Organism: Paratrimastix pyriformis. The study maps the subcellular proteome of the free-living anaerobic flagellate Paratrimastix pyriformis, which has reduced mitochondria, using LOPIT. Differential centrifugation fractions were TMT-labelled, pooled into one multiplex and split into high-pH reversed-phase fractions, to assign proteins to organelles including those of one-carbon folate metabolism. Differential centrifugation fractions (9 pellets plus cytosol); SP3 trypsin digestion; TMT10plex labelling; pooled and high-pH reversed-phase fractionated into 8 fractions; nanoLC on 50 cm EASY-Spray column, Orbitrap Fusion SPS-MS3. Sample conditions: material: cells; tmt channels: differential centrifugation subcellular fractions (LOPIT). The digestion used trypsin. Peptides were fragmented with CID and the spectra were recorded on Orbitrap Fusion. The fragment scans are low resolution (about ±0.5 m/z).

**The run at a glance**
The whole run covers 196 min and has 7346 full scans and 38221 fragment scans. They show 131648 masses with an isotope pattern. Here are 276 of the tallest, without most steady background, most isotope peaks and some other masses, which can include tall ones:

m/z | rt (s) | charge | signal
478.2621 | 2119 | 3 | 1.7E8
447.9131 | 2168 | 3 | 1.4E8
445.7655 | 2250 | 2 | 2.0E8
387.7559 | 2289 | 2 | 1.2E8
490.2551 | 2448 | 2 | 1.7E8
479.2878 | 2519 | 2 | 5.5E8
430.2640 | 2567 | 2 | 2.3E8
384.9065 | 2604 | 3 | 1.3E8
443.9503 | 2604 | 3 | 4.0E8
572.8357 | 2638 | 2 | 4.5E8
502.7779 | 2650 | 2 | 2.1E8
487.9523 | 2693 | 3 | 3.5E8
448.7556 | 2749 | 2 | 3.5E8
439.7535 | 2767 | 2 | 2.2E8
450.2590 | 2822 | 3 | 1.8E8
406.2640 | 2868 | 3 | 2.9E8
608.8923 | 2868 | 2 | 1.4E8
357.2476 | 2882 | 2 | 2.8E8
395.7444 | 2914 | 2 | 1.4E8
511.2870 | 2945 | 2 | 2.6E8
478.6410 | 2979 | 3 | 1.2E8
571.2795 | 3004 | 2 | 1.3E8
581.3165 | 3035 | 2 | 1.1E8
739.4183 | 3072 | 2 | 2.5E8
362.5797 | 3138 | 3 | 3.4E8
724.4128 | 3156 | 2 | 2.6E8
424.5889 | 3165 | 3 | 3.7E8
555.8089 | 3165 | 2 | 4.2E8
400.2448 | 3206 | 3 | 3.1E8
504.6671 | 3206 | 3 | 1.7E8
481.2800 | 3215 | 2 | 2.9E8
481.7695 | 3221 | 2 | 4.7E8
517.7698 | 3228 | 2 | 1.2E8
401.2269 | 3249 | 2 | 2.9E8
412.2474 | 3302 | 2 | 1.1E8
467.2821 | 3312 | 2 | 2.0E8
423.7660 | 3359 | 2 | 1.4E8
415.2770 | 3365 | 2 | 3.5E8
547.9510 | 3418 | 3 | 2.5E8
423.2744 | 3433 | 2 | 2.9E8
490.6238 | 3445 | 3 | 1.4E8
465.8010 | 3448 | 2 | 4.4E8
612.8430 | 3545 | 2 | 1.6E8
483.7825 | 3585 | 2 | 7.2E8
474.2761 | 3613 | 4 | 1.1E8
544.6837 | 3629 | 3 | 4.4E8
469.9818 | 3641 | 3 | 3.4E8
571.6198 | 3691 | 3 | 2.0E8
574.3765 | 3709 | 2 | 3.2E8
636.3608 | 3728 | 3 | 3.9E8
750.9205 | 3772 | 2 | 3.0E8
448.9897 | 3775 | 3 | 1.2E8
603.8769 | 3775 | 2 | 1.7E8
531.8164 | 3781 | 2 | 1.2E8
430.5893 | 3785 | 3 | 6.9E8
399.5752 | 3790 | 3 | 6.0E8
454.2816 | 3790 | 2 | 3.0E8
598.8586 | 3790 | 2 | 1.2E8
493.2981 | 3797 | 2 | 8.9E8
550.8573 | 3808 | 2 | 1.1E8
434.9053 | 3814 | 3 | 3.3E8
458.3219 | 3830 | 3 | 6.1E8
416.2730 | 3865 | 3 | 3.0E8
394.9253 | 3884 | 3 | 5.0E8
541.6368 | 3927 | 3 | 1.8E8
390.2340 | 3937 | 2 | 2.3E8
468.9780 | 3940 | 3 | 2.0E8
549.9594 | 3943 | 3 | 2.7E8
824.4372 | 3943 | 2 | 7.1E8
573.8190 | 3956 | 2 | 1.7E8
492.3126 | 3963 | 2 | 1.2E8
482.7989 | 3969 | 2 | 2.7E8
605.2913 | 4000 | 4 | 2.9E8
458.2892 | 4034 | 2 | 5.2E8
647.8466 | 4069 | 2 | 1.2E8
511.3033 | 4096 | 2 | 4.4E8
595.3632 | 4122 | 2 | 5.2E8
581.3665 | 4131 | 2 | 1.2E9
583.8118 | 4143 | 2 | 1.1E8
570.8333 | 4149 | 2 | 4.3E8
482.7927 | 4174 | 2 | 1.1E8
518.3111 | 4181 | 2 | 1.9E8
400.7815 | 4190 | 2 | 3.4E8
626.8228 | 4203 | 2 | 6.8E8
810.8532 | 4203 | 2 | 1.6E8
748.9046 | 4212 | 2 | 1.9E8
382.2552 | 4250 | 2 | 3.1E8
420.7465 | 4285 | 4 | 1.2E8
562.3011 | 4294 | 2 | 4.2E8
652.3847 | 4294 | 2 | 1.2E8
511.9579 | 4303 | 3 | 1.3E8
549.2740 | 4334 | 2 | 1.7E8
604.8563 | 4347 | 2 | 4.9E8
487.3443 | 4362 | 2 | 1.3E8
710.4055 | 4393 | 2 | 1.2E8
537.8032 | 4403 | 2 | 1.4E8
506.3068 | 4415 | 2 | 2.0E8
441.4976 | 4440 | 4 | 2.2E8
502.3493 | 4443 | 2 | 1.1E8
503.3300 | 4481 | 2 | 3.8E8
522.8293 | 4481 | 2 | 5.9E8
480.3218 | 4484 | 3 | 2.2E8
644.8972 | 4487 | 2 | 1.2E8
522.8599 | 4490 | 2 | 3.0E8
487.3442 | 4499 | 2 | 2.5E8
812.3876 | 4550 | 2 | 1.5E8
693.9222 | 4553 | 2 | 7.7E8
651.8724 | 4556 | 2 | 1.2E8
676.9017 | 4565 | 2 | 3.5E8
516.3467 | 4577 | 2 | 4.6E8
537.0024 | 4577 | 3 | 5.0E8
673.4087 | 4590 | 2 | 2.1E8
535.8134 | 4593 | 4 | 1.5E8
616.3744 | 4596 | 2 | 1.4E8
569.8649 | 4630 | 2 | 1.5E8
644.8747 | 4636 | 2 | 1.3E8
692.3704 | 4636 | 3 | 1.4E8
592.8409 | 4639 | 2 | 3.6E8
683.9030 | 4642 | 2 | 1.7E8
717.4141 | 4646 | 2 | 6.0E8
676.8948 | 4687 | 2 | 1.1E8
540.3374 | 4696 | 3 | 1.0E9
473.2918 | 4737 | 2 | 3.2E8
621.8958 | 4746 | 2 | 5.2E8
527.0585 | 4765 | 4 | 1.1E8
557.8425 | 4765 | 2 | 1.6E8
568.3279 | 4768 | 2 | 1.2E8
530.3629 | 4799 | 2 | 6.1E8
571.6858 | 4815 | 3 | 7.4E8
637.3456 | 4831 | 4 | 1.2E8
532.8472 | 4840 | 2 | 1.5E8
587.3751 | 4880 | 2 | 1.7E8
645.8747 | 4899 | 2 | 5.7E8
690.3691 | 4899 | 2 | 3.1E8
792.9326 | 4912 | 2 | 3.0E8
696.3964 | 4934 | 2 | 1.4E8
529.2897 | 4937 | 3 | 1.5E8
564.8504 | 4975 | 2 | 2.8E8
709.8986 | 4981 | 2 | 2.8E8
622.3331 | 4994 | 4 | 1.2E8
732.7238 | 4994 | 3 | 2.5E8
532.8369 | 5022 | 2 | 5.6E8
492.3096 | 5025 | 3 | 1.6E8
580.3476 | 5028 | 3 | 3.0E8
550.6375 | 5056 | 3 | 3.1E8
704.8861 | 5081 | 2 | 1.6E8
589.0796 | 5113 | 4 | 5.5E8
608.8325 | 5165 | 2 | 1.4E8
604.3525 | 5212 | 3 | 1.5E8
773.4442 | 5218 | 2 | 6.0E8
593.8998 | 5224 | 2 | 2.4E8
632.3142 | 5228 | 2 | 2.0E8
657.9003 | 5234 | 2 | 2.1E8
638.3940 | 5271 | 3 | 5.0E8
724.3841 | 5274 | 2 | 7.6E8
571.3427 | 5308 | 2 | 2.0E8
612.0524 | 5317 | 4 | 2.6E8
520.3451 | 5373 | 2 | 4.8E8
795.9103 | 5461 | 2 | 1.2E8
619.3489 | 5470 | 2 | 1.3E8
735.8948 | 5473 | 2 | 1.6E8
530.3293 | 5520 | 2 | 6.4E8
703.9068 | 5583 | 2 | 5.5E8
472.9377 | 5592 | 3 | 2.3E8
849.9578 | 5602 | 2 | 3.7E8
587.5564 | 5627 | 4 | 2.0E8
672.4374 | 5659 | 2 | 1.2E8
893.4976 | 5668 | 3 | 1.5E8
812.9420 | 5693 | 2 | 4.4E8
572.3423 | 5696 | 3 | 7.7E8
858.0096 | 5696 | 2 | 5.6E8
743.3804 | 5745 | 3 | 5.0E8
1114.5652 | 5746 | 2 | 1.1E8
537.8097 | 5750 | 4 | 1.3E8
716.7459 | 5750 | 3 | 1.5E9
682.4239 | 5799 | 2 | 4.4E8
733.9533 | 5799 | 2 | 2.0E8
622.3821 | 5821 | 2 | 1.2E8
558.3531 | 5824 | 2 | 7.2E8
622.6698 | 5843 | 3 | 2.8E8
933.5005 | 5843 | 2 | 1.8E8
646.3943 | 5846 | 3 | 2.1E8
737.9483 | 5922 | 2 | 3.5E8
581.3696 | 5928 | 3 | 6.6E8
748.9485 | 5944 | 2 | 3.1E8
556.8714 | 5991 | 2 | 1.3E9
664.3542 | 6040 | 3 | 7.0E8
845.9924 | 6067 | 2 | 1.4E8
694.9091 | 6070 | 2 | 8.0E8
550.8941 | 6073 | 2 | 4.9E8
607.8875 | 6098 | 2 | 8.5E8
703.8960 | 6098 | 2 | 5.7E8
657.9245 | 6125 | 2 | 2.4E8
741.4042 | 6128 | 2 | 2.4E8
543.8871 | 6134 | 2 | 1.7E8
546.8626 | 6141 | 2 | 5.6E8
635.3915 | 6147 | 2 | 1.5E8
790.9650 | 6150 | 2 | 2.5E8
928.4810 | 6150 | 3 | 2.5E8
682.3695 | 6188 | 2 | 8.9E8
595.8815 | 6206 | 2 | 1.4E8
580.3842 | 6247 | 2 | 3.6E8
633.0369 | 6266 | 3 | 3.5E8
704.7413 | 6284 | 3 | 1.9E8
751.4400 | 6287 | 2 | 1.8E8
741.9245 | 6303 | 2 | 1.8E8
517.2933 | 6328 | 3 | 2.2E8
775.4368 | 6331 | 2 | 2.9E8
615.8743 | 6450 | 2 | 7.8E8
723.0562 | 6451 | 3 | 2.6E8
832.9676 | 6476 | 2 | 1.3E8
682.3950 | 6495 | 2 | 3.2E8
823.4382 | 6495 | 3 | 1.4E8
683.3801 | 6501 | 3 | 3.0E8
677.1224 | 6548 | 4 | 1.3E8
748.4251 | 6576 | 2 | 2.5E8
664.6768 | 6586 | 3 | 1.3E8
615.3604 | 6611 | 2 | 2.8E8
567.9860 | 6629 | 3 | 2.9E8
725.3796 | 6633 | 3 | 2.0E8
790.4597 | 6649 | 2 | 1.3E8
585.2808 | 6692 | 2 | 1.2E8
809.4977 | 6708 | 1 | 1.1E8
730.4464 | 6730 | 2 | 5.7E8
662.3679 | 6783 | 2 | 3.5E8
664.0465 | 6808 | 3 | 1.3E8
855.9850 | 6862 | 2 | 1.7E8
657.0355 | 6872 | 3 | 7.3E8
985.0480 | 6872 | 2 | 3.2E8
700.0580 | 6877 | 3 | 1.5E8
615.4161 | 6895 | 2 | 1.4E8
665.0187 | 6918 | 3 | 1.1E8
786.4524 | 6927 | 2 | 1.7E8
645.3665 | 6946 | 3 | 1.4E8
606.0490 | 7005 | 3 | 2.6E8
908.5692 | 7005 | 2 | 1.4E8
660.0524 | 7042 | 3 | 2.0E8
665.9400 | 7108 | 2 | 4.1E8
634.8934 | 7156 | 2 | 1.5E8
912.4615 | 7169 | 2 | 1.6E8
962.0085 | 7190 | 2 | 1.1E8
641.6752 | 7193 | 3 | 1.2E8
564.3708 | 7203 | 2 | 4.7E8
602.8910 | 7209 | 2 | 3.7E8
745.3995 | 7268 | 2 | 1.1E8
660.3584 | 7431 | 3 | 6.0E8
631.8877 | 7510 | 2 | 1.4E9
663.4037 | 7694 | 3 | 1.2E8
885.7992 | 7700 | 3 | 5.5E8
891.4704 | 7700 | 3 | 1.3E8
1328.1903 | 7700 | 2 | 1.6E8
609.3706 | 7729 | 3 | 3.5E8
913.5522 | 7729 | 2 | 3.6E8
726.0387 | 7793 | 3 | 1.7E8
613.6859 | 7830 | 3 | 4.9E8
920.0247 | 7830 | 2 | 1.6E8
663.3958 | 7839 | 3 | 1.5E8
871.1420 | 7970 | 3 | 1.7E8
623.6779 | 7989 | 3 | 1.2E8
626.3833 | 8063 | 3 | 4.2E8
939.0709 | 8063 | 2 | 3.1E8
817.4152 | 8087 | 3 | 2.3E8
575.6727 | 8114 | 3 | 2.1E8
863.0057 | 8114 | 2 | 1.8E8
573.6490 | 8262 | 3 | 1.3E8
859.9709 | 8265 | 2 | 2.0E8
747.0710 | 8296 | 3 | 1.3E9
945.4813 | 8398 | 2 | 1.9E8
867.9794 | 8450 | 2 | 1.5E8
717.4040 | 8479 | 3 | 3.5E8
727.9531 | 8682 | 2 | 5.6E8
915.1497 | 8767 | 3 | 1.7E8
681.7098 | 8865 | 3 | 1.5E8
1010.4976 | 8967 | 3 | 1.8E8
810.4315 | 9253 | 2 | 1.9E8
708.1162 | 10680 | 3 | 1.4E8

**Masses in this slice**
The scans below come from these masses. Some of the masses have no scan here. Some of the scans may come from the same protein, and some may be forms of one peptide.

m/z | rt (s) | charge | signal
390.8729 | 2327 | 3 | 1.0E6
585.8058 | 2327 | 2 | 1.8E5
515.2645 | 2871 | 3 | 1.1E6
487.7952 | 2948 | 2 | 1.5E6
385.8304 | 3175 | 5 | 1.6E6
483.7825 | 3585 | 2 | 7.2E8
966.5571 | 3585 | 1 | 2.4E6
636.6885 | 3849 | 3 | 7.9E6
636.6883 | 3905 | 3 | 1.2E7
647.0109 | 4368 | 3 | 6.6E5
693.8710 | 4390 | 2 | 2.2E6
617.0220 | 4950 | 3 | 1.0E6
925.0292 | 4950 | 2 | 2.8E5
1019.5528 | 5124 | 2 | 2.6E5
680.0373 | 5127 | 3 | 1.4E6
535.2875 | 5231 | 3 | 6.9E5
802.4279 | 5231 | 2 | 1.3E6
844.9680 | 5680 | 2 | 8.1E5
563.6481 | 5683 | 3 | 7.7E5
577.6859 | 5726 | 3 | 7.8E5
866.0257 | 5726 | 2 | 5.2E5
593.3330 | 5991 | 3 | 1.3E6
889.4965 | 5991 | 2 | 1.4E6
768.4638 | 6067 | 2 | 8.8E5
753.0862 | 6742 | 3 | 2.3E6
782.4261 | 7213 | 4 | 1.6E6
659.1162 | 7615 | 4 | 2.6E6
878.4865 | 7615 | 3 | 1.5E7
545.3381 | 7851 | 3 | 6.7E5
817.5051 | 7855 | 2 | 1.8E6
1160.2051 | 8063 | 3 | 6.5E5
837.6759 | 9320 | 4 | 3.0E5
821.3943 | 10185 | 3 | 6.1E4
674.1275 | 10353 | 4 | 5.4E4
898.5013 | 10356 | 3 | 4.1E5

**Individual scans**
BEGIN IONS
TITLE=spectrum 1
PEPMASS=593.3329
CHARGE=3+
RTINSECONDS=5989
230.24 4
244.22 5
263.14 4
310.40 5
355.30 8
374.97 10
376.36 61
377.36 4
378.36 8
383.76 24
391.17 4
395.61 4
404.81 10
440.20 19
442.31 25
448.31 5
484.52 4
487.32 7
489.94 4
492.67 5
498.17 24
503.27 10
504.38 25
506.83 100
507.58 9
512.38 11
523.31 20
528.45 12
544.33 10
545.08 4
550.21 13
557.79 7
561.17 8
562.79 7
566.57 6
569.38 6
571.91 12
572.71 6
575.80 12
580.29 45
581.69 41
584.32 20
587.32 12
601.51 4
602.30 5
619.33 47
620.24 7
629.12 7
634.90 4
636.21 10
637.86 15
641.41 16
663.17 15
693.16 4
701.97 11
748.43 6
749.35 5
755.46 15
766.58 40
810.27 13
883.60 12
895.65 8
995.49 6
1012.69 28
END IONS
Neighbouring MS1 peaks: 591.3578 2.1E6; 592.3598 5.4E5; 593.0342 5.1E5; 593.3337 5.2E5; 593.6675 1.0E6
Assigned peaks: 376.36 (y1), 504.38 (y2), 619.33 (y3), 310.40 (y3^2), 766.58 (y4), 383.76 (y4^2), 895.65 (y5), 448.31 (y5^2), 512.38 (y6^2), 569.38 (y7^2), 528.45 (b3), 641.41 (b4), 755.46 (b5), 378.36 (b5^2), 883.60 (b6), 442.31 (b6^2), 1012.69 (b7), 506.83 (b7^2), 580.29 (b8^2), 637.86 (b9^2), 701.97 (b10^2), 601.51 (y3-H2O), 748.43 (y4-H2O), 377.36 (y1 iso1), 620.24 (y3 iso1)
Proposed peptide: [+229.1629]-LGQLNQEFDQK[+229.1629] [very strong]
From: Uncharacterized protein (PAPYR_5296, A0ABQ8UHS0)

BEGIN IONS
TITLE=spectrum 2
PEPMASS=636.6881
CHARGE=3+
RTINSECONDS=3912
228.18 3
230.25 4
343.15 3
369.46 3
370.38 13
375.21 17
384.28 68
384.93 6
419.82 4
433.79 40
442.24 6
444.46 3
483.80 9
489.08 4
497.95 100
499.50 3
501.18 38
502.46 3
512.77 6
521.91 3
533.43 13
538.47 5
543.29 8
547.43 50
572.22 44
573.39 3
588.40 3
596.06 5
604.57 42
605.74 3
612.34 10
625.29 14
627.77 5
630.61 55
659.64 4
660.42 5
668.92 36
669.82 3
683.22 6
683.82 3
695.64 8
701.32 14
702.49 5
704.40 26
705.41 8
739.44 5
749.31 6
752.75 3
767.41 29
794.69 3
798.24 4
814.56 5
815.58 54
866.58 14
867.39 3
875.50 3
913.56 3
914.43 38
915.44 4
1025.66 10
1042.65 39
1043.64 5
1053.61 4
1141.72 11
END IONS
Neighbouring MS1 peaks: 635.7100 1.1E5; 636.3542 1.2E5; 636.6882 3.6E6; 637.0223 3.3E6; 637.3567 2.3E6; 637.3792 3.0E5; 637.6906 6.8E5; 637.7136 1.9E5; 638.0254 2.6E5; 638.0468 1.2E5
Assigned peaks: 501.18 (y4), 572.22 (y5), 701.32 (y6), 815.58 (y7), 914.43 (y8), 1042.65 (y9), 521.91 (y9^2), 1141.72 (y10), 343.15 (b1), 444.46 (b2), 543.29 (b3), 767.41 (b5), 384.28 (b5^2), 866.58 (b6), 433.79 (b6^2), 497.95 (b7^2), 547.43 (b8^2), 604.57 (b9^2), 668.92 (b10^2), 704.40 (b11^2), 1025.66 (y9-NH3), 612.34 (b4-H2O), 573.39 (y5 iso1), 702.49 (y6 iso1), 915.44 (y8 iso1), 1043.64 (y9 iso1)
Proposed peptide: [+229.1629]-LTVSHVQVNQ[+0.9840]APTQR [very strong]
From: 60S ribosomal protein L17 (PAPYR_9560, A0ABQ8UDM6)

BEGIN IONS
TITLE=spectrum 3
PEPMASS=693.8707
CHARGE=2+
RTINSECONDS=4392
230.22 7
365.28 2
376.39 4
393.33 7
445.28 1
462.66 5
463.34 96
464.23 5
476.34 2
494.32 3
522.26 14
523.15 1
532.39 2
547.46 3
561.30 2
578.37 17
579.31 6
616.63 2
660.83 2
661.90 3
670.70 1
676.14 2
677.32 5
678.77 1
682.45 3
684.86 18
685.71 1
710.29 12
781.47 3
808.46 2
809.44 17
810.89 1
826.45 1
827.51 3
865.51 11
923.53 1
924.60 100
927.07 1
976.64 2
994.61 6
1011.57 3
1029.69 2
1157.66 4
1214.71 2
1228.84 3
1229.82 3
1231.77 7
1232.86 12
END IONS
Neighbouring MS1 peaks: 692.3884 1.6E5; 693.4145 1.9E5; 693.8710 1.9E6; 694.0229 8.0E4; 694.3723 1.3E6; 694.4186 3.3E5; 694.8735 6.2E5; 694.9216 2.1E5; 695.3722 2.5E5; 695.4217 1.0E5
Assigned peaks: 376.39 (y1), 463.34 (y2), 578.37 (y3), 677.32 (y4), 865.51 (y6), 994.61 (y7), 393.33 (b1), 522.26 (b2), 710.29 (b4), 809.44 (b5), 924.60 (b6), 1011.57 (b7), 365.28 (a1), 494.32 (a2), 682.45 (a4), 781.47 (a5), 684.86 (precursor-H2O^2), 464.23 (y2 iso1), 523.15 (b2 iso1)
Proposed peptide: [+229.1629]-YEGMVDSK[+229.1629] [very strong]
From: 60S ribosomal protein L17 (PAPYR_9560, A0ABQ8UDM6)

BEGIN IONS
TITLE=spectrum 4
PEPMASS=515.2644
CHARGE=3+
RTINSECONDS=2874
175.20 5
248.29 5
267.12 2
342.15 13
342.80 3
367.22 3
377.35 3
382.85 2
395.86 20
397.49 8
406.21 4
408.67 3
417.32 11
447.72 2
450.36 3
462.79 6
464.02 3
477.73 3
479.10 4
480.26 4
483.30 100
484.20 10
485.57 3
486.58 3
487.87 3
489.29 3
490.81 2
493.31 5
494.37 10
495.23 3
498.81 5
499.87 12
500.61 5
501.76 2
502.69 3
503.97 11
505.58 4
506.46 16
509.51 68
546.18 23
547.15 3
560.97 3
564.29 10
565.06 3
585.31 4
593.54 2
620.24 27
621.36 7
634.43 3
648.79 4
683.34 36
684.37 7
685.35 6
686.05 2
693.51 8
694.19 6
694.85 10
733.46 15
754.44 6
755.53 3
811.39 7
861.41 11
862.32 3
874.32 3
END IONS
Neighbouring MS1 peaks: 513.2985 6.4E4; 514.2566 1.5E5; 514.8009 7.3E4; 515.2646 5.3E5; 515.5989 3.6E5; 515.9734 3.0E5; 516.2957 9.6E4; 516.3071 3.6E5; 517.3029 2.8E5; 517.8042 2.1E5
Assigned peaks: 175.20 (y1), 417.32 (y3), 546.18 (y4), 683.34 (y5), 342.15 (y5^2), 811.39 (y6), 406.21 (y6^2), 462.79 (y7^2), 377.35 (b1), 506.46 (b2), 620.24 (b3), 733.46 (b4), 861.41 (b5), 499.87 (b6^2), 564.29 (b7^2), 509.51 (precursor-H2O^3), 547.15 (y4 iso1), 684.37 (y5 iso1), 862.32 (b5 iso1)
Proposed peptide: [+229.1629]-FENLQHENQR [very strong]
From: Uncharacterized protein (PAPYR_5296, A0ABQ8UHS0)

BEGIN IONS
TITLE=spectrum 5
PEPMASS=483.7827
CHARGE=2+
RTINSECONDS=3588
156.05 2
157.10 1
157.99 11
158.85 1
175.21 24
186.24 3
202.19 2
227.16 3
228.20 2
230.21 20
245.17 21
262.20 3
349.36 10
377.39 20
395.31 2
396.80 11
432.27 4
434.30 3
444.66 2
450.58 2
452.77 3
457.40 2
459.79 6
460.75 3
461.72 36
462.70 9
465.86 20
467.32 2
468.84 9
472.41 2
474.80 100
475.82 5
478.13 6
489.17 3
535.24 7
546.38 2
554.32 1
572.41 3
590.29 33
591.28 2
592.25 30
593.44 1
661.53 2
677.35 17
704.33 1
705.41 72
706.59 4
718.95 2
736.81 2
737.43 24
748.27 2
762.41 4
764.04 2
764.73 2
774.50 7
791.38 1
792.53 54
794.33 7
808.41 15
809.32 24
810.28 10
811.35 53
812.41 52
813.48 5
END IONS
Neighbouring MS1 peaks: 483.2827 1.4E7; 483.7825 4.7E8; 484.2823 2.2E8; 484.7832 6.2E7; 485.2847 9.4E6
Assigned peaks: 175.21 (y1), 262.20 (y2), 432.27 (y4), 489.17 (y5), 590.29 (y6), 377.39 (b1), 478.13 (b2), 535.24 (b3), 592.25 (b4), 705.41 (b5), 792.53 (b6), 157.99 (y1-NH3), 572.41 (y6-H2O), 774.50 (b6-H2O), 349.36 (a1), 677.35 (a5), 245.17 (y2-NH3 or y5^2), 474.80 (precursor-H2O^2), 591.28 (y6 iso1), 593.44 (b4 iso1), 706.59 (b5 iso1)
Proposed peptide: [+229.1629]-FTGGISR [strong]
From: 60S ribosomal protein L17 (PAPYR_9560, A0ABQ8UDM6)

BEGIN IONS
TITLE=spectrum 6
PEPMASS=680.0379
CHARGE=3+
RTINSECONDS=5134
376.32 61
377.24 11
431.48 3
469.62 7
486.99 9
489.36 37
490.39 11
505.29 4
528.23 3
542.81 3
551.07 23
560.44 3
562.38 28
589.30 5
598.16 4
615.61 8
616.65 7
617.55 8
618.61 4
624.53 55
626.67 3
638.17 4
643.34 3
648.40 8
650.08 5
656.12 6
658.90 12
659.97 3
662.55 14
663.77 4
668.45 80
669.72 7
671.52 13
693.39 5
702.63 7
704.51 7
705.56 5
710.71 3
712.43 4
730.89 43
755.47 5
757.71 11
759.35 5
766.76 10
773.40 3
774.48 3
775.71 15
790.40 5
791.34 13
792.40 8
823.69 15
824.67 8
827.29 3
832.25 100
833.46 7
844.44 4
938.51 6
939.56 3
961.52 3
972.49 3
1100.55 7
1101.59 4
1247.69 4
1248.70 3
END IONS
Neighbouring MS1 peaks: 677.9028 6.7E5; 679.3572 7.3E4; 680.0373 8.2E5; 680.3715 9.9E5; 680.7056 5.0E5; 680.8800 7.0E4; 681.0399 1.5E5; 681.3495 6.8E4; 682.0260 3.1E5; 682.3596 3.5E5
Assigned peaks: 376.32 (y1), 489.36 (y2), 617.55 (y3), 704.51 (y4), 791.34 (y5), 938.51 (y6), 598.16 (y8^2), 528.23 (b3), 643.34 (b4), 844.44 (b6), 972.49 (b7), 486.99 (b7^2), 1100.55 (b8), 551.07 (b8^2), 1247.69 (b9), 624.53 (b9^2), 775.71 (b12^2), 832.25 (b13^2), 712.43 (b5-H2O), 615.61 (b9-H2O^2), 658.90 (b10-H2O^2), 377.24 (y1 iso1), 490.39 (y2 iso1), 618.61 (y3 iso1), 792.40 (y5 iso1), 939.56 (y6 iso1), 1101.59 (b8 iso1), 1248.70 (b9 iso1)
Proposed peptide: [+229.1629]-GLQDSNQQFSSQLK[+229.1629] [very strong]
From: Uncharacterized protein (PAPYR_5296, A0ABQ8UHS0)

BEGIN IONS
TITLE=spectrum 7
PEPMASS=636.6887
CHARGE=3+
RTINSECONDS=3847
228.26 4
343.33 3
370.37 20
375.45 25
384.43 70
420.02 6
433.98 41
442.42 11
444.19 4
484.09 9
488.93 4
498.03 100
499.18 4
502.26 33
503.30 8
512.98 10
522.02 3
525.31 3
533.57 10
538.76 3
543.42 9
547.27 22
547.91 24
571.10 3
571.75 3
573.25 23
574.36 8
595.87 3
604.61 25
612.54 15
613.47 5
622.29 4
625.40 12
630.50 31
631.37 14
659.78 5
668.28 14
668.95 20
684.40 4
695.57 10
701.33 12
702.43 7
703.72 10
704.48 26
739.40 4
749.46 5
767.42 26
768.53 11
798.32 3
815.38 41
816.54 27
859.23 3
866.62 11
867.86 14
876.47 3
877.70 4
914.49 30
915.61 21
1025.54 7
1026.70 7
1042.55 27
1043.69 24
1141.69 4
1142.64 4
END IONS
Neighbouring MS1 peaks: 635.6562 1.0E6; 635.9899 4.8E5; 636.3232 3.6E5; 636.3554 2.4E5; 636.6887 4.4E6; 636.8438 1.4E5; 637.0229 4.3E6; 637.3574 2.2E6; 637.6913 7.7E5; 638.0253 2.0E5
Same precursor as scan 2. A modification may sit on another residue here, which would move the fragments between the two sites. Shared peaks include that scan's b8^2, b9^2, y6, y7, y8, y9, y9^2 and y10.
Assigned peaks: 502.26 (y4), 573.25 (y5), 701.33 (y6), 815.38 (y7), 914.49 (y8), 1042.55 (y9), 522.02 (y9^2), 1141.69 (y10), 343.33 (b1), 444.19 (b2), 543.42 (b3), 630.50 (b4), 767.42 (b5), 384.43 (b5^2), 866.62 (b6), 433.98 (b6^2), 498.03 (b7^2), 547.27 (b8^2), 604.61 (b9^2), 668.28 (b10^2), 703.72 (b11^2), 867.86 (b14^2), 684.40 (y6-NH3), 1025.54 (y9-NH3), 512.98 (y9-H2O^2), 525.31 (b3-H2O), 749.46 (b5-H2O), 503.30 (y4 iso1), 574.36 (y5 iso1), 631.37 (b4 iso1), 702.43 (y6 iso1), 768.53 (b5 iso1), 816.54 (y7 iso1), 915.61 (y8 iso1)
Proposed peptide: [+229.1629]-LTVSHVQVNQAPTQ[+0.9840]R [strong]
From: 60S ribosomal protein L17 (PAPYR_9560, A0ABQ8UDM6)

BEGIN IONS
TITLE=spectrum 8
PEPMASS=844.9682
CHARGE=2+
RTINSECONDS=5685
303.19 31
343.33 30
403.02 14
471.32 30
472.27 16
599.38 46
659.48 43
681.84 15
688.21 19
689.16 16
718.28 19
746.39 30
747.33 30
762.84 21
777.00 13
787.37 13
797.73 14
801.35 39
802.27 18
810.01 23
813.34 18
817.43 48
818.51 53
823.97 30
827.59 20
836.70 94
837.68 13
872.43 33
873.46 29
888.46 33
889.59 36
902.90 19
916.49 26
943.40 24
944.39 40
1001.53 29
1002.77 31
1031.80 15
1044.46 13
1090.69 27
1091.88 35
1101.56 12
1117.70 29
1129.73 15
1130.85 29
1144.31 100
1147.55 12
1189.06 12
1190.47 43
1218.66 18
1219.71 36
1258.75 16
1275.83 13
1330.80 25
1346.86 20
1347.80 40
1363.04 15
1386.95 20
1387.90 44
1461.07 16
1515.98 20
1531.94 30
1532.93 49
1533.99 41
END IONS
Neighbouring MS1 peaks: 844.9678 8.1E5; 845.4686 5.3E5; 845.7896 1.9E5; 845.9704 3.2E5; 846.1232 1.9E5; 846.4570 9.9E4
Assigned peaks: 303.19 (y2), 688.21 (y5), 801.35 (y6), 872.43 (y7), 943.40 (y8), 1090.69 (y9), 1218.66 (y10), 343.33 (b1), 471.32 (b2), 599.38 (b3), 746.39 (b4), 817.43 (b5), 888.46 (b6), 1001.53 (b7), 1129.73 (b8), 802.27 (y6 iso1)
Proposed peptide: [+229.1629]-LQQFAALQQEQR [very strong]
From: Uncharacterized protein (PAPYR_5296, A0ABQ8UHS0)

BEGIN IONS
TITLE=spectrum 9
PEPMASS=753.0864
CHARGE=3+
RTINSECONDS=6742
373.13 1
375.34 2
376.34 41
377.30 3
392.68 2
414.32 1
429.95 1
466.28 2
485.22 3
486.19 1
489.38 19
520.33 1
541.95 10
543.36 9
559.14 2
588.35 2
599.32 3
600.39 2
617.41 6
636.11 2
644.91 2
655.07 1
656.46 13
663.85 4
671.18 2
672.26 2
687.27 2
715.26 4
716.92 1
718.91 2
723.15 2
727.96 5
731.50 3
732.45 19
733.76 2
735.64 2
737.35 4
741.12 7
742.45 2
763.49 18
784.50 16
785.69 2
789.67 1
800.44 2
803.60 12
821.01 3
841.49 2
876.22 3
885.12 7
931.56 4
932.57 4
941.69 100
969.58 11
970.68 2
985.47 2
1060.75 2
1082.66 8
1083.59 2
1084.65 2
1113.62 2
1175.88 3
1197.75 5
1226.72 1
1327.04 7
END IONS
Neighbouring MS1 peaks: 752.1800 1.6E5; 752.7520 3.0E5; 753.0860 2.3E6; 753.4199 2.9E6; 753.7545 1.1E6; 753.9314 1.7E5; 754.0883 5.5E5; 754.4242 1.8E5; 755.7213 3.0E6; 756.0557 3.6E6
Assigned peaks: 376.34 (y1), 489.38 (y2), 617.41 (y3), 732.45 (y4), 803.60 (y5), 931.56 (y6), 588.35 (y8^2), 644.91 (y9^2), 737.35 (y11^2), 543.36 (b3), 656.46 (b4), 784.50 (b5), 969.58 (b7), 1082.66 (b8), 541.95 (b8^2), 1197.75 (b9), 663.85 (b10^2), 727.96 (b11^2), 763.49 (b12^2), 821.01 (b13^2), 885.12 (b14^2), 941.69 (b15^2), 932.57 (b15-H2O^2), 377.30 (y1 iso1), 785.69 (b5 iso1), 970.68 (b7 iso1), 1083.59 (b8 iso1)
Proposed peptide: [+229.1629]-EALLQGQLDEQADQLK[+229.1629] [very strong]
From: Uncharacterized protein (PAPYR_5296, A0ABQ8UHS0)

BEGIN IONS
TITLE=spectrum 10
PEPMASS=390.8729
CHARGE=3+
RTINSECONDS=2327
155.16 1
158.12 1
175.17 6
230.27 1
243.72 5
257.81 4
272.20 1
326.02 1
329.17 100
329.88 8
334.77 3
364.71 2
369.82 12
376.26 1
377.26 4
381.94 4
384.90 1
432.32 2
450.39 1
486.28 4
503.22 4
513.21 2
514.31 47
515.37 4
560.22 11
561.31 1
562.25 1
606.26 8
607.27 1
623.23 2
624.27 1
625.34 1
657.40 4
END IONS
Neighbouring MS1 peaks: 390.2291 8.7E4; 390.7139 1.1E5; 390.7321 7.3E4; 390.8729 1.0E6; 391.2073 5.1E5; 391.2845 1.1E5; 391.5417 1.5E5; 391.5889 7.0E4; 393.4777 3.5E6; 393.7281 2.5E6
Assigned peaks: 175.17 (y1), 432.32 (y3), 503.22 (y4), 560.22 (y5), 657.40 (y6), 329.17 (y6^2), 377.26 (b1), 514.31 (b2), 257.81 (b2^2), 334.77 (b4^2), 515.37 (b2 iso1), 561.31 (y5 iso1)
Proposed peptide: [+229.1629]-FHPGAC[+57.0215]PR [very strong]
From: Aladin (PAPYR_3242, A0ABQ8UN41)

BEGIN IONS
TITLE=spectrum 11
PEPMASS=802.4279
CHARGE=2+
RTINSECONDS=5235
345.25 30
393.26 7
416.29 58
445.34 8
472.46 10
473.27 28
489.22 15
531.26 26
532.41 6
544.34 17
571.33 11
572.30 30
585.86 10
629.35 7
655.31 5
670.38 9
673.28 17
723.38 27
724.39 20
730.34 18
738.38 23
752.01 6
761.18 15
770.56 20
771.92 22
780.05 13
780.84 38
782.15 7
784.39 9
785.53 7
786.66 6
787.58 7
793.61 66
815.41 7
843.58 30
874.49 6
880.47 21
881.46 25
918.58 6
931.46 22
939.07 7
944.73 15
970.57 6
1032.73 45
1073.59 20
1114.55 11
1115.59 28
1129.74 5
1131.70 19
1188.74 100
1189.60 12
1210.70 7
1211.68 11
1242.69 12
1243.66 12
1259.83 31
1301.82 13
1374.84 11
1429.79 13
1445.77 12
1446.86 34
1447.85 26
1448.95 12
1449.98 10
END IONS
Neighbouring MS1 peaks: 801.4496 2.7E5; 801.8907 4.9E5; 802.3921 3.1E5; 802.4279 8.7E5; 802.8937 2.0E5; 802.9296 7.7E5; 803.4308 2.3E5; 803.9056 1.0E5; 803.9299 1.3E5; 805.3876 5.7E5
Assigned peaks: 416.29 (y3), 531.26 (y4), 761.18 (y6), 874.49 (y7), 931.46 (y8), 1032.73 (y9), 1131.70 (y10), 1259.83 (y11), 345.25 (b1), 473.27 (b2), 572.30 (b3), 673.28 (b4), 730.34 (b5), 843.58 (b6), 944.73 (b7), 1073.59 (b8), 1188.74 (b9), 1301.82 (b10), 1429.79 (b11), 1114.55 (y10-NH3), 1242.69 (y11-NH3), 655.31 (b4-H2O), 445.34 (a2), 544.34 (a3), 815.41 (a6), 793.61 (precursor-H2O^2), 532.41 (y4 iso1), 1189.60 (b9 iso1)
Proposed peptide: [+229.1629]-DQVTGLTEDLQR [very strong]
From: Uncharacterized protein (PAPYR_5296, A0ABQ8UHS0)

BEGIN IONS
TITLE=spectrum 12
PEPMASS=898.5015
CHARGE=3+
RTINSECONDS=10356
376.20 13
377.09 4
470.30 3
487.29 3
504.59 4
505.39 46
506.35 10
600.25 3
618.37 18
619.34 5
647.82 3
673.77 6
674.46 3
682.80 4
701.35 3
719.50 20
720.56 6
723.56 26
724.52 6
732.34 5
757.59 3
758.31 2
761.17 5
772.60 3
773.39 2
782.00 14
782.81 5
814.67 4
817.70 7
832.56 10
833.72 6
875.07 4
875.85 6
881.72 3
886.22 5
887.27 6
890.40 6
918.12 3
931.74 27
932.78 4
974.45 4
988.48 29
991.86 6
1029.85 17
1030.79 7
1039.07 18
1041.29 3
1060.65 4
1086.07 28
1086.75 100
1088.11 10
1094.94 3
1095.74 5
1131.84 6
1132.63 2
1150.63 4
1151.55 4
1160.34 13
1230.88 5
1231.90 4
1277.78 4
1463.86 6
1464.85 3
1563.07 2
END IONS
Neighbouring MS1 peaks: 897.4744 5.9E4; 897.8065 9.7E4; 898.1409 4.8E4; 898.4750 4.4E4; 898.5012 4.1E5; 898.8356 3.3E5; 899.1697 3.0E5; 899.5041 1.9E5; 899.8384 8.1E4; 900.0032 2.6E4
Assigned peaks: 376.20 (y1), 505.39 (y2), 618.37 (y3), 719.50 (y4), 832.56 (y5), 1230.88 (y9), 890.40 (b6), 1277.78 (b10), 1463.86 (b12), 782.00 (b13^2), 817.70 (b14^2), 875.07 (b15^2), 931.74 (b16^2), 988.48 (b17^2), 723.56 (b12-H2O^2), 1029.85 (b18-H2O^2), 1086.07 (b19-H2O^2), 377.09 (y1 iso1), 506.35 (y2 iso1), 619.34 (y3 iso1), 720.56 (y4 iso1), 833.72 (y5 iso1), 1231.90 (y9 iso1), 1464.85 (b12 iso1)
Proposed peptide: [+229.1629]-TTESLETSAQSVVADILTLEK[+229.1629] [very strong]
From: Lipase serine esterase (PAPYR_4718, A0ABQ8ULS3)

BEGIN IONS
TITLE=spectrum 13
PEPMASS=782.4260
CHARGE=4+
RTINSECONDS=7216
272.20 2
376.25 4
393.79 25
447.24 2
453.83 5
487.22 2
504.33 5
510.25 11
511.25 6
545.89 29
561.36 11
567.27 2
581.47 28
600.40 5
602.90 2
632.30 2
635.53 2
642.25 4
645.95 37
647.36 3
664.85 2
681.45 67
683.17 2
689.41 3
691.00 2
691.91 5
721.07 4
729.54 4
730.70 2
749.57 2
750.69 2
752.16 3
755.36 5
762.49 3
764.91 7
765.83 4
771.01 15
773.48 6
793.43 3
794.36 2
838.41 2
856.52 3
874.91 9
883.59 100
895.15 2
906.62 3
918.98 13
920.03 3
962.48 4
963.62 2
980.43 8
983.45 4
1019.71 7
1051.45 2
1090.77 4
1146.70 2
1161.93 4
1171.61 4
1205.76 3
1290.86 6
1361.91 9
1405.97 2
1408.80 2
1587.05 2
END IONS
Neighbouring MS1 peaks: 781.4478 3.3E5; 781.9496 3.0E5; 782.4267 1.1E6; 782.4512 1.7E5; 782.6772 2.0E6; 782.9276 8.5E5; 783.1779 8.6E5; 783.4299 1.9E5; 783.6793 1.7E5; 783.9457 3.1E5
Assigned peaks: 376.25 (y1), 447.24 (y2), 504.33 (y3), 561.36 (y4), 632.30 (y5), 689.41 (y6), 393.79 (y7^2), 600.40 (y11^2), 664.85 (y12^2), 771.01 (y14^2), 883.59 (y16^2), 918.98 (y17^2), 793.43 (b7), 906.62 (b8), 1019.71 (b9), 510.25 (b9^2), 1090.77 (b10), 545.89 (b10^2), 581.47 (b11^2), 1290.86 (b12), 645.95 (b12^2), 1361.91 (b13), 681.45 (b13^2), 1587.05 (b15), 721.07 (b14-H2O^2), 874.91 (y16-H2O^2 or y16-NH3^2), 794.36 (b7 iso1)
Proposed peptide: [+229.1629]-PALPAGGLLAAEAPQPDEPTSQPGAGGAK[+229.1629] [very strong]
From: Aladin (PAPYR_3242, A0ABQ8UN41)

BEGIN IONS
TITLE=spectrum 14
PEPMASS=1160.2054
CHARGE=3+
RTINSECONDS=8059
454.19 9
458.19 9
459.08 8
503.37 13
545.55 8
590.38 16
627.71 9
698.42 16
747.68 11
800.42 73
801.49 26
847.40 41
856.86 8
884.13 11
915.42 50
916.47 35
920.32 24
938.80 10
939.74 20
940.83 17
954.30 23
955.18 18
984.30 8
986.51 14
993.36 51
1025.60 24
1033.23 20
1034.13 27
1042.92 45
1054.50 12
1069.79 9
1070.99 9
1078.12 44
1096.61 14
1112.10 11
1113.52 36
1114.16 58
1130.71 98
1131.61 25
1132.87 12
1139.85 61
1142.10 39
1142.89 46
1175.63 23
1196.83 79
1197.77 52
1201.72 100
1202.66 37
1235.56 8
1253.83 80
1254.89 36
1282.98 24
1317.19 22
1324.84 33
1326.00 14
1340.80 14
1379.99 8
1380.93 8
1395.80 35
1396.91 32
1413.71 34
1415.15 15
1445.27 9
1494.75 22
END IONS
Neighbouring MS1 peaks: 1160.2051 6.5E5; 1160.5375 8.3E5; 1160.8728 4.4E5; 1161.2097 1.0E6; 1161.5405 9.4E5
Assigned peaks: 458.19 (y3), 800.42 (y7), 915.42 (y8), 986.51 (y9), 1196.83 (y11), 1253.83 (y12), 627.71 (y12^2), 1324.84 (y13), 1395.80 (y14), 1494.75 (y15), 1139.85 (y22^2), 1445.27 (y28^2), 503.37 (b3), 590.38 (b4), 847.40 (b6), 1130.71 (b9), 1201.72 (b10), 1413.71 (b12), 993.36 (b17^2), 1042.92 (b18^2), 1078.12 (b19^2), 1113.52 (b20^2), 1142.10 (b21^2), 1282.98 (b24^2), 1235.56 (y12-H2O), 984.30 (b17-H2O^2), 1379.99 (b26-H2O^2), 801.49 (y7 iso1), 916.47 (y8 iso1), 1131.61 (b9 iso1), 1197.77 (y11 iso1), 1202.66 (b10 iso1), 1254.89 (y12 iso1), 1326.00 (y13 iso1)
Proposed peptide: [+229.1629]-SGESPC[+57.0215]PGEAPDPC[+57.0215]AGWVAAGPLADPSGTPWR [very strong]
From: Aladin (PAPYR_3242, A0ABQ8UN41)

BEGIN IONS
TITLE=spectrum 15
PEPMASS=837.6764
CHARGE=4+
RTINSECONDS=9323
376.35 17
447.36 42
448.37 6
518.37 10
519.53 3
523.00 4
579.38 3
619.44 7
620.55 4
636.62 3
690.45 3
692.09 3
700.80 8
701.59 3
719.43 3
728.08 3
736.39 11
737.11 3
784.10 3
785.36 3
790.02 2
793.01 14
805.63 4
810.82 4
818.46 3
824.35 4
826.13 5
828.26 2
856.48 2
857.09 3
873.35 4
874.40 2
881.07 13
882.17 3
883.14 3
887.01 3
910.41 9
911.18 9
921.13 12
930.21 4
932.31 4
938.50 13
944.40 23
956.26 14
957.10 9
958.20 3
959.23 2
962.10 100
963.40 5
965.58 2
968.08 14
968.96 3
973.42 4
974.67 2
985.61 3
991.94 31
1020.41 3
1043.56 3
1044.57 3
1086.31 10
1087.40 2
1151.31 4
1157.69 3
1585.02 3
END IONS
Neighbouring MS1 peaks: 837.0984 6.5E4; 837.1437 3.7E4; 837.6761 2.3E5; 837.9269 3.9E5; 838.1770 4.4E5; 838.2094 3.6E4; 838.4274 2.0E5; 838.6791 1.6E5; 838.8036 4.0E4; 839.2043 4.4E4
Assigned peaks: 376.35 (y1), 447.36 (y2), 518.37 (y3), 619.44 (y4), 690.45 (y5), 818.46 (y14^2), 973.42 (b7), 1157.69 (b9), 700.80 (b11^2), 736.39 (b12^2), 1585.02 (b13), 793.01 (b13^2), 857.09 (b14^2), 921.13 (b15^2), 1086.31 (b18^2), 956.26 (b16^2 or b7-NH3), 448.37 (y2 iso1), 519.53 (y3 iso1), 620.55 (y4 iso1)
Proposed peptide: [+229.1629]-SLQDDNAALNEALQQAQMEAESAATAAK[+229.1629] [strong]
From: Uncharacterized protein (PAPYR_5296, A0ABQ8UHS0)

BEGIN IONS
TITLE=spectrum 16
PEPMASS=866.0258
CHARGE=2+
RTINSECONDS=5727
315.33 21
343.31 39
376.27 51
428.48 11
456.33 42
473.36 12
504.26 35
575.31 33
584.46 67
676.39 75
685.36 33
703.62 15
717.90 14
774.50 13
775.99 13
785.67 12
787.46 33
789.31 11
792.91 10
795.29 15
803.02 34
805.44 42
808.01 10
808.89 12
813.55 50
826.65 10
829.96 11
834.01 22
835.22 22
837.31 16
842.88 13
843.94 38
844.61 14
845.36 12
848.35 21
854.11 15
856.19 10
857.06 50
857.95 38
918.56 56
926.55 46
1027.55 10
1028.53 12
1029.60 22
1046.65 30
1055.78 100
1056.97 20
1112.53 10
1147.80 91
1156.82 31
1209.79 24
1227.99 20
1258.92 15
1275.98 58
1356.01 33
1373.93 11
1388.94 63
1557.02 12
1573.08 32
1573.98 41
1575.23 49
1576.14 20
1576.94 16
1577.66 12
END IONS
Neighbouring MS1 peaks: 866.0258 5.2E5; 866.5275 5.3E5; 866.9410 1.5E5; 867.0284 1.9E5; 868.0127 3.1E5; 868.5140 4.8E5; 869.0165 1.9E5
Assigned peaks: 376.27 (y1), 504.26 (y2), 575.31 (y3), 676.39 (y4), 805.44 (y5), 918.56 (y6), 1046.65 (y7), 1147.80 (y8), 1388.94 (y10), 343.31 (b1), 456.33 (b2), 584.46 (b3), 685.36 (b4), 813.55 (b5), 926.55 (b6), 1055.78 (b7), 1156.82 (b8), 1028.53 (y7-H2O), 1029.60 (y7-NH3), 1209.79 (b9-H2O), 315.33 (a1), 428.48 (a2), 857.06 (precursor-H2O^2), 1056.97 (b7 iso1)
Proposed peptide: [+229.1629]-LLQTQLETAQK[+229.1629] [very strong]
From: Uncharacterized protein (PAPYR_5296, A0ABQ8UHS0)

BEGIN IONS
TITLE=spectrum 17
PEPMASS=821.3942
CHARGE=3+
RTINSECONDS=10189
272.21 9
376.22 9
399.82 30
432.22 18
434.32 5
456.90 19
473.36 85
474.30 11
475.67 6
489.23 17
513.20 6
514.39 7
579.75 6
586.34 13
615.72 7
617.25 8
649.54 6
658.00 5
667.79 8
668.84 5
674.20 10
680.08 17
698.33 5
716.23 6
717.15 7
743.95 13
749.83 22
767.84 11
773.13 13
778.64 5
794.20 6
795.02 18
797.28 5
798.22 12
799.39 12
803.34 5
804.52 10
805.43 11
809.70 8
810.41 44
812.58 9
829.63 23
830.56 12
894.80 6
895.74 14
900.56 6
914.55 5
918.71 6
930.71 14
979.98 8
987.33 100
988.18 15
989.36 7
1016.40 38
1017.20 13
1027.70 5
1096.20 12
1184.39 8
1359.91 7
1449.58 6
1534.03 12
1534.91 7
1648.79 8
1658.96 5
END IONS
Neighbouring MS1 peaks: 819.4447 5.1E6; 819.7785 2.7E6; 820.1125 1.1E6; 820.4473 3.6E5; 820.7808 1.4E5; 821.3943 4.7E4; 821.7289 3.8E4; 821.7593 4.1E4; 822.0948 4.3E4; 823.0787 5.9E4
Assigned peaks: 272.21 (y2), 432.22 (y3), 489.23 (y4), 674.20 (y6), 805.43 (y7), 586.34 (b3), 1027.70 (b7), 680.08 (b10^2), 773.13 (b11^2), 829.63 (b12^2), 894.80 (b13^2), 987.33 (b15^2), 1016.40 (b16^2), 1096.20 (b17^2), 900.56 (y8-H2O), 914.55 (b14-H2O^2)
Proposed peptide: [+229.1629]-QVEPLC[+57.0215]AMAEWLMGQGC[+57.0215]PR [strong]
From: Separase (PAPYR_1249, A0ABQ8UWF0)

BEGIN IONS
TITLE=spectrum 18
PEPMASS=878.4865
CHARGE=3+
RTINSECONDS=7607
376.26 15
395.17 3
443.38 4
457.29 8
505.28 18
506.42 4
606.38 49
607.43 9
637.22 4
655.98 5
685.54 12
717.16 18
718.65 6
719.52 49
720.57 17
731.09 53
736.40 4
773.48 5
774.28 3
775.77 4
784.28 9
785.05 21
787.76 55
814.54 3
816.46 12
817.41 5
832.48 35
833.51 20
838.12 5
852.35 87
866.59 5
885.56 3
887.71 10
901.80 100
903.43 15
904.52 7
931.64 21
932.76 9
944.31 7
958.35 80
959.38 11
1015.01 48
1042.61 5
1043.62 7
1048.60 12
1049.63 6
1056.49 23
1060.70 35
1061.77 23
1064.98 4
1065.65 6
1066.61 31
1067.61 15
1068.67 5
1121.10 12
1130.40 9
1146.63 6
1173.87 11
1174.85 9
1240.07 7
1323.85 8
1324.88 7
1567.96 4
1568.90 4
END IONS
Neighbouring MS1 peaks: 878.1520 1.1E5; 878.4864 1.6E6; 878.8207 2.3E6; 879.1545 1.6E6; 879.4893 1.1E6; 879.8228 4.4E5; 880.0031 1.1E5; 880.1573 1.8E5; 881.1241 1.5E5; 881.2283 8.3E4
Assigned peaks: 376.26 (y1), 505.28 (y2), 606.38 (y3), 719.52 (y4), 832.48 (y5), 931.64 (y6), 1060.70 (y7), 1173.87 (y8), 655.98 (y9^2), 736.40 (y10^2), 1567.96 (y11), 784.28 (y11^2), 457.29 (b2), 816.46 (b5), 903.43 (b6), 1066.61 (b7), 731.09 (b10^2), 787.76 (b11^2), 852.35 (b12^2), 901.80 (b13^2), 958.35 (b14^2), 1015.01 (b15^2), 1064.98 (b16^2), 814.54 (y5-H2O), 1042.61 (y7-H2O), 1043.62 (y7-NH3), 885.56 (b6-H2O), 1048.60 (b7-H2O), 1056.49 (b16-H2O^2 or b16-NH3^2), 506.42 (y2 iso1), 607.43 (y3 iso1), 720.57 (y4 iso1), 817.41 (b5 iso1), 833.51 (y5 iso1), 904.52 (b6 iso1), 932.76 (y6 iso1), 1061.77 (y7 iso1), 1067.61 (b7 iso1), 1174.85 (y8 iso1), 1568.90 (y11 iso1)
Proposed peptide: [+229.1629]-INPYVSYPC[+57.0215]HIEVILTEK[+229.1629] [very strong]
From: 60S ribosomal protein L17 (PAPYR_9560, A0ABQ8UDM6)

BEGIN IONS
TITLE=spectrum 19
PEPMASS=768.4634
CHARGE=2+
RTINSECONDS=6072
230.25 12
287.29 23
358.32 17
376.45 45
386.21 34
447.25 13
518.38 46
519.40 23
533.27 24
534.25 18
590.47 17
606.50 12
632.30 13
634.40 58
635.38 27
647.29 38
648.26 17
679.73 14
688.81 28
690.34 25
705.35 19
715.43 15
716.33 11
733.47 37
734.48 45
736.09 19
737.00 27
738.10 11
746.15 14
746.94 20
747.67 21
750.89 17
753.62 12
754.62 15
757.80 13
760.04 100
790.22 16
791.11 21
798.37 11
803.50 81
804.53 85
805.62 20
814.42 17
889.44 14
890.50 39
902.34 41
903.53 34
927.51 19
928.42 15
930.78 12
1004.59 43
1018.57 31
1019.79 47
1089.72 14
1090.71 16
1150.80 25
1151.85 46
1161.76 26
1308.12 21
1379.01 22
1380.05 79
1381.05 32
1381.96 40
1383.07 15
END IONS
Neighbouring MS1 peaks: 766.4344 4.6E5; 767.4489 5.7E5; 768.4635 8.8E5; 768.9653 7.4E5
Assigned peaks: none
Proposed peptide: unidentified

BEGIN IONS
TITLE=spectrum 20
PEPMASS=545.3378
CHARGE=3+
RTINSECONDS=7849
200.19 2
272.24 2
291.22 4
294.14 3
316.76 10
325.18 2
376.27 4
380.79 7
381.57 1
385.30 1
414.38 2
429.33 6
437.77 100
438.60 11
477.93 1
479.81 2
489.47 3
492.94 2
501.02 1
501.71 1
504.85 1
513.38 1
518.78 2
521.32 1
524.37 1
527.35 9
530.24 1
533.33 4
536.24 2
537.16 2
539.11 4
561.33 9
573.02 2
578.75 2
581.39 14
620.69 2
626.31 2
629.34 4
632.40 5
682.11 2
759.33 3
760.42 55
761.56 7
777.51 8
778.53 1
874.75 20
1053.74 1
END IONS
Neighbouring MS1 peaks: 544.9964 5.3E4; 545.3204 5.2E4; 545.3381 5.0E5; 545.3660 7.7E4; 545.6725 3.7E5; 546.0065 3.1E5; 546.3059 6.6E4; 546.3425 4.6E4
Assigned peaks: 581.39 (y5), 291.22 (y5^2), 777.51 (y7), 874.75 (y8), 437.77 (y8^2), 414.38 (b2), 561.33 (b3), 632.40 (b4), 316.76 (b4^2), 760.42 (b5), 527.35 (b8^2), 682.11 (b11^2), 533.33 (a3), 761.56 (b5 iso1), 778.53 (y7 iso1)
Proposed peptide: [+229.1629]-ALFAQPPVPVLPR [very strong]
From: Aladin (PAPYR_3242, A0ABQ8UN41)

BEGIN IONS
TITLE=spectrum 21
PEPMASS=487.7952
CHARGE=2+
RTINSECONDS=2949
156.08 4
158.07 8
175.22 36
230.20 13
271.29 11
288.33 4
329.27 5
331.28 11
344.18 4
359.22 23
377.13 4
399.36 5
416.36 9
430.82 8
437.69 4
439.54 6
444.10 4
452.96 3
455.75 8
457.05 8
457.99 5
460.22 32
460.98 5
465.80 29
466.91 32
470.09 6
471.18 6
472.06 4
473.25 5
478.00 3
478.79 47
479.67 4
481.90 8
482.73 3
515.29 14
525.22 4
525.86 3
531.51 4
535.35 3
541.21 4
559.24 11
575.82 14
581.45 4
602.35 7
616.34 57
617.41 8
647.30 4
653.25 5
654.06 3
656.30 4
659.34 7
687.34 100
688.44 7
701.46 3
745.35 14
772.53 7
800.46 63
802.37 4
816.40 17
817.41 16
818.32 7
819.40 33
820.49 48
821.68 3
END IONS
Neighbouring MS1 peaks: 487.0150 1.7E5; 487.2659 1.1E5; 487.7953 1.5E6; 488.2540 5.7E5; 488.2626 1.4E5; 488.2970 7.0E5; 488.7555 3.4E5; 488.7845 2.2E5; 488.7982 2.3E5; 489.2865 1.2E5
Assigned peaks: 175.22 (y1), 288.33 (y2), 416.36 (y4), 515.29 (y5), 616.34 (y6), 460.22 (b2), 559.24 (b3), 687.34 (b5), 800.46 (b6), 158.07 (y1-NH3), 541.21 (b3-H2O), 331.28 (a1), 659.34 (a5), 359.22 (b1 or y3), 478.79 (precursor-H2O^2), 617.41 (y6 iso1), 688.44 (b5 iso1)
Proposed peptide: [+229.1629]-ETVGAIR [very strong]
From: 60S ribosomal protein L17 (PAPYR_9560, A0ABQ8UDM6)

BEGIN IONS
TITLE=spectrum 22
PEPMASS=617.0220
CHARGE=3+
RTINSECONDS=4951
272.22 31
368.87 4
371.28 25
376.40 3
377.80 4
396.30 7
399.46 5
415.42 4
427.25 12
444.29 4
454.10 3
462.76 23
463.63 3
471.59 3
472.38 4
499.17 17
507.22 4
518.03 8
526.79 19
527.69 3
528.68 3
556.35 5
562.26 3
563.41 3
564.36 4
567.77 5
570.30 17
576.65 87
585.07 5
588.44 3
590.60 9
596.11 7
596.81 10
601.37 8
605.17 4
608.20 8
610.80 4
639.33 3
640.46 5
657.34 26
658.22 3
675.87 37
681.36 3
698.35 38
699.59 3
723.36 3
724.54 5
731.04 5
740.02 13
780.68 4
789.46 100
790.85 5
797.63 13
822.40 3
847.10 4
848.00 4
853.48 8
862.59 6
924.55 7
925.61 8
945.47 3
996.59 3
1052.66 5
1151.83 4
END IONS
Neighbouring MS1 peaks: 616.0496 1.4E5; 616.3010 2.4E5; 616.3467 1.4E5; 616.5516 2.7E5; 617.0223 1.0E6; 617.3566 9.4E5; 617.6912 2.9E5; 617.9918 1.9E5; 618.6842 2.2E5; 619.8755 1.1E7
Assigned peaks: 272.22 (y2), 371.28 (y3), 570.30 (y5), 698.35 (y6), 797.63 (y7), 925.61 (y8), 996.59 (y9), 596.81 (y11^2), 556.35 (b4), 657.34 (b5), 853.48 (b7), 427.25 (b7^2), 924.55 (b8), 462.76 (b8^2), 1052.66 (b9), 526.79 (b9^2), 576.65 (b10^2), 675.87 (b12^2), 740.02 (b13^2), 789.46 (b14^2), 681.36 (y6-NH3), 639.33 (b5-H2O), 518.03 (b9-H2O^2), 499.17 (y4 or y9^2), 658.22 (b5 iso1)
Proposed peptide: [+229.1629]-GTPATPVAQVQAQVPR [very strong]
From: Uncharacterized protein (PAPYR_5296, A0ABQ8UHS0)

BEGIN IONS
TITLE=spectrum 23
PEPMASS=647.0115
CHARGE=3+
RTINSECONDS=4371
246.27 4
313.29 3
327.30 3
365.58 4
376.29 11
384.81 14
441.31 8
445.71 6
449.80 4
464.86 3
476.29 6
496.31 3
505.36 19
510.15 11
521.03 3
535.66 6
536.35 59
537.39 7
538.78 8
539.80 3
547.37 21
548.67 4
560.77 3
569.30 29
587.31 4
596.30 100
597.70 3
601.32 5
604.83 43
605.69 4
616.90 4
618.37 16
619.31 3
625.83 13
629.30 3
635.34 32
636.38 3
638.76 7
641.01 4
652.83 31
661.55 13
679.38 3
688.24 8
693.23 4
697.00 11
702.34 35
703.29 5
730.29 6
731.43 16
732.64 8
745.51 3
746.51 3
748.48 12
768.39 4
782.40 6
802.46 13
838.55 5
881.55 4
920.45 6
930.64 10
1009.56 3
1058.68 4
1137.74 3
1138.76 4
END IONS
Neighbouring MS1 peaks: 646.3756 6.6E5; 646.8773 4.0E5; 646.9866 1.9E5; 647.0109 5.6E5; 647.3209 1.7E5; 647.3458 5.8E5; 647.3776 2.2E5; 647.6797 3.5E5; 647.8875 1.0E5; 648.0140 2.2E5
Assigned peaks: 246.27 (y2), 476.29 (y4), 547.37 (y5), 618.37 (y6), 731.43 (y7), 802.46 (y8), 930.64 (y9), 1058.68 (y10), 327.30 (b4^2), 768.39 (b5), 384.81 (b5^2), 881.55 (b6), 1009.56 (b7), 505.36 (b7^2), 1137.74 (b8), 569.30 (b8^2), 604.83 (b9^2), 661.55 (b10^2), 697.00 (b11^2), 601.32 (y6-NH3), 596.30 (b9-H2O^2 or b9-NH3^2), 652.83 (b10-H2O^2 or b10-NH3^2), 688.24 (b11-H2O^2 or b11-NH3^2), 619.31 (y6 iso1)
Proposed peptide: [+229.1629]-TQGHDLQQALAATEAR [very strong]
From: Uncharacterized protein (PAPYR_5296, A0ABQ8UHS0)

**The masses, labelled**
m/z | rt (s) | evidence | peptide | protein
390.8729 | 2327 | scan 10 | [+229.1629]-FHPGAC[+57.0215]PR | Aladin (A0ABQ8UN41)
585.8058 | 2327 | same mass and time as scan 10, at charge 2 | [+229.1629]-FHPGAC[+57.0215]PR | Aladin (A0ABQ8UN41)
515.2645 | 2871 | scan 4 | [+229.1629]-FENLQHENQR | Uncharacterized protein (A0ABQ8UHS0)
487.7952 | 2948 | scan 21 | [+229.1629]-ETVGAIR | 60S ribosomal protein L17 (A0ABQ8UDM6)
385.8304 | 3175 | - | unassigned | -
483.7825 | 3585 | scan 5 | [+229.1629]-FTGGISR | 60S ribosomal protein L17 (A0ABQ8UDM6)
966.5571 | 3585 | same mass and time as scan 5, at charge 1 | [+229.1629]-FTGGISR | 60S ribosomal protein L17 (A0ABQ8UDM6)
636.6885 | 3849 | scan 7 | [+229.1629]-LTVSHVQVNQAPTQ[+0.9840]R | 60S ribosomal protein L17 (A0ABQ8UDM6)
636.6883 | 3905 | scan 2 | [+229.1629]-LTVSHVQVNQ[+0.9840]APTQR | 60S ribosomal protein L17 (A0ABQ8UDM6)
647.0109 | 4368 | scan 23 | [+229.1629]-TQGHDLQQALAATEAR | Uncharacterized protein (A0ABQ8UHS0)
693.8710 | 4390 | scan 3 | [+229.1629]-YEGMVDSK[+229.1629] | 60S ribosomal protein L17 (A0ABQ8UDM6)
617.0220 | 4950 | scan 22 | [+229.1629]-GTPATPVAQVQAQVPR | Uncharacterized protein (A0ABQ8UHS0)
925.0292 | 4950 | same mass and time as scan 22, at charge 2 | [+229.1629]-GTPATPVAQVQAQVPR | Uncharacterized protein (A0ABQ8UHS0)
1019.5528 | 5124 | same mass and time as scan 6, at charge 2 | [+229.1629]-GLQDSNQQFSSQLK[+229.1629] | Uncharacterized protein (A0ABQ8UHS0)
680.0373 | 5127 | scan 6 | [+229.1629]-GLQDSNQQFSSQLK[+229.1629] | Uncharacterized protein (A0ABQ8UHS0)
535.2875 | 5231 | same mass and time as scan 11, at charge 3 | [+229.1629]-DQVTGLTEDLQR | Uncharacterized protein (A0ABQ8UHS0)
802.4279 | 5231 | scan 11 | [+229.1629]-DQVTGLTEDLQR | Uncharacterized protein (A0ABQ8UHS0)
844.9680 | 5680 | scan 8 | [+229.1629]-LQQFAALQQEQR | Uncharacterized protein (A0ABQ8UHS0)
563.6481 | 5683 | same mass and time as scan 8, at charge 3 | [+229.1629]-LQQFAALQQEQR | Uncharacterized protein (A0ABQ8UHS0)
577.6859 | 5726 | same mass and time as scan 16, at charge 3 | [+229.1629]-LLQTQLETAQK[+229.1629] | Uncharacterized protein (A0ABQ8UHS0)
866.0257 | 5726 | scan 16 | [+229.1629]-LLQTQLETAQK[+229.1629] | Uncharacterized protein (A0ABQ8UHS0)
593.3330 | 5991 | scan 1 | [+229.1629]-LGQLNQEFDQK[+229.1629] | Uncharacterized protein (A0ABQ8UHS0)
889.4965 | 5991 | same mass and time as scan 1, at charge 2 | [+229.1629]-LGQLNQEFDQK[+229.1629] | Uncharacterized protein (A0ABQ8UHS0)
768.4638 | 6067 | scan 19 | unassigned | -
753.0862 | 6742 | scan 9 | [+229.1629]-EALLQGQLDEQADQLK[+229.1629] | Uncharacterized protein (A0ABQ8UHS0)
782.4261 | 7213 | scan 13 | [+229.1629]-PALPAGGLLAAEAPQPDEPTSQPGAGGAK[+229.1629] | Aladin (A0ABQ8UN41)
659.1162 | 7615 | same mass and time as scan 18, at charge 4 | [+229.1629]-INPYVSYPC[+57.0215]HIEVILTEK[+229.1629] | 60S ribosomal protein L17 (A0ABQ8UDM6)
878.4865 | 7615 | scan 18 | [+229.1629]-INPYVSYPC[+57.0215]HIEVILTEK[+229.1629] | 60S ribosomal protein L17 (A0ABQ8UDM6)
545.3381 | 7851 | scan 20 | [+229.1629]-ALFAQPPVPVLPR | Aladin (A0ABQ8UN41)
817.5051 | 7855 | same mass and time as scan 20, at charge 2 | [+229.1629]-ALFAQPPVPVLPR | Aladin (A0ABQ8UN41)
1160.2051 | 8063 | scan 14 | [+229.1629]-SGESPC[+57.0215]PGEAPDPC[+57.0215]AGWVAAGPLADPSGTPWR | Aladin (A0ABQ8UN41)
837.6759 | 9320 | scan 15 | [+229.1629]-SLQDDNAALNEALQQAQMEAESAATAAK[+229.1629] | Uncharacterized protein (A0ABQ8UHS0)
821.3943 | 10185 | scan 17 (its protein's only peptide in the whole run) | [+229.1629]-QVEPLC[+57.0215]AMAEWLMGQGC[+57.0215]PR | Separase (A0ABQ8UWF0) (rests on one peptide)
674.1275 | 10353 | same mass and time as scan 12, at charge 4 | [+229.1629]-TTESLETSAQSVVADILTLEK[+229.1629] | Lipase serine esterase (A0ABQ8ULS3)
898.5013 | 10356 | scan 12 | [+229.1629]-TTESLETSAQSVVADILTLEK[+229.1629] | Lipase serine esterase (A0ABQ8ULS3)

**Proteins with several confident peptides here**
- Scans 1, 4, 6, 8, 9, 11, 15, 16, 22 and 23: 10 peptides of Uncharacterized protein (PAPYR_5296, A0ABQ8UHS0). These scans cover residues 27-42, 80-89, 326-336, 615-626, 810-821, 1129-1144, 1544-1571, 1574-1589, 1825-1835 and 2039-2052 of its 2769 residues.
- Scans 2, 3, 5, 7, 18 and 21: 5 peptides of 60S ribosomal protein L17 (PAPYR_9560, A0ABQ8UDM6). These scans cover residues 12-19, 37-43, 69-75, 118-132 and 142-159 of its 170 residues.
- Scans 10, 13, 14 and 20: 4 peptides of Aladin (PAPYR_3242, A0ABQ8UN41). These scans cover residues 336-380, 446-474 and 771-778 of its 801 residues.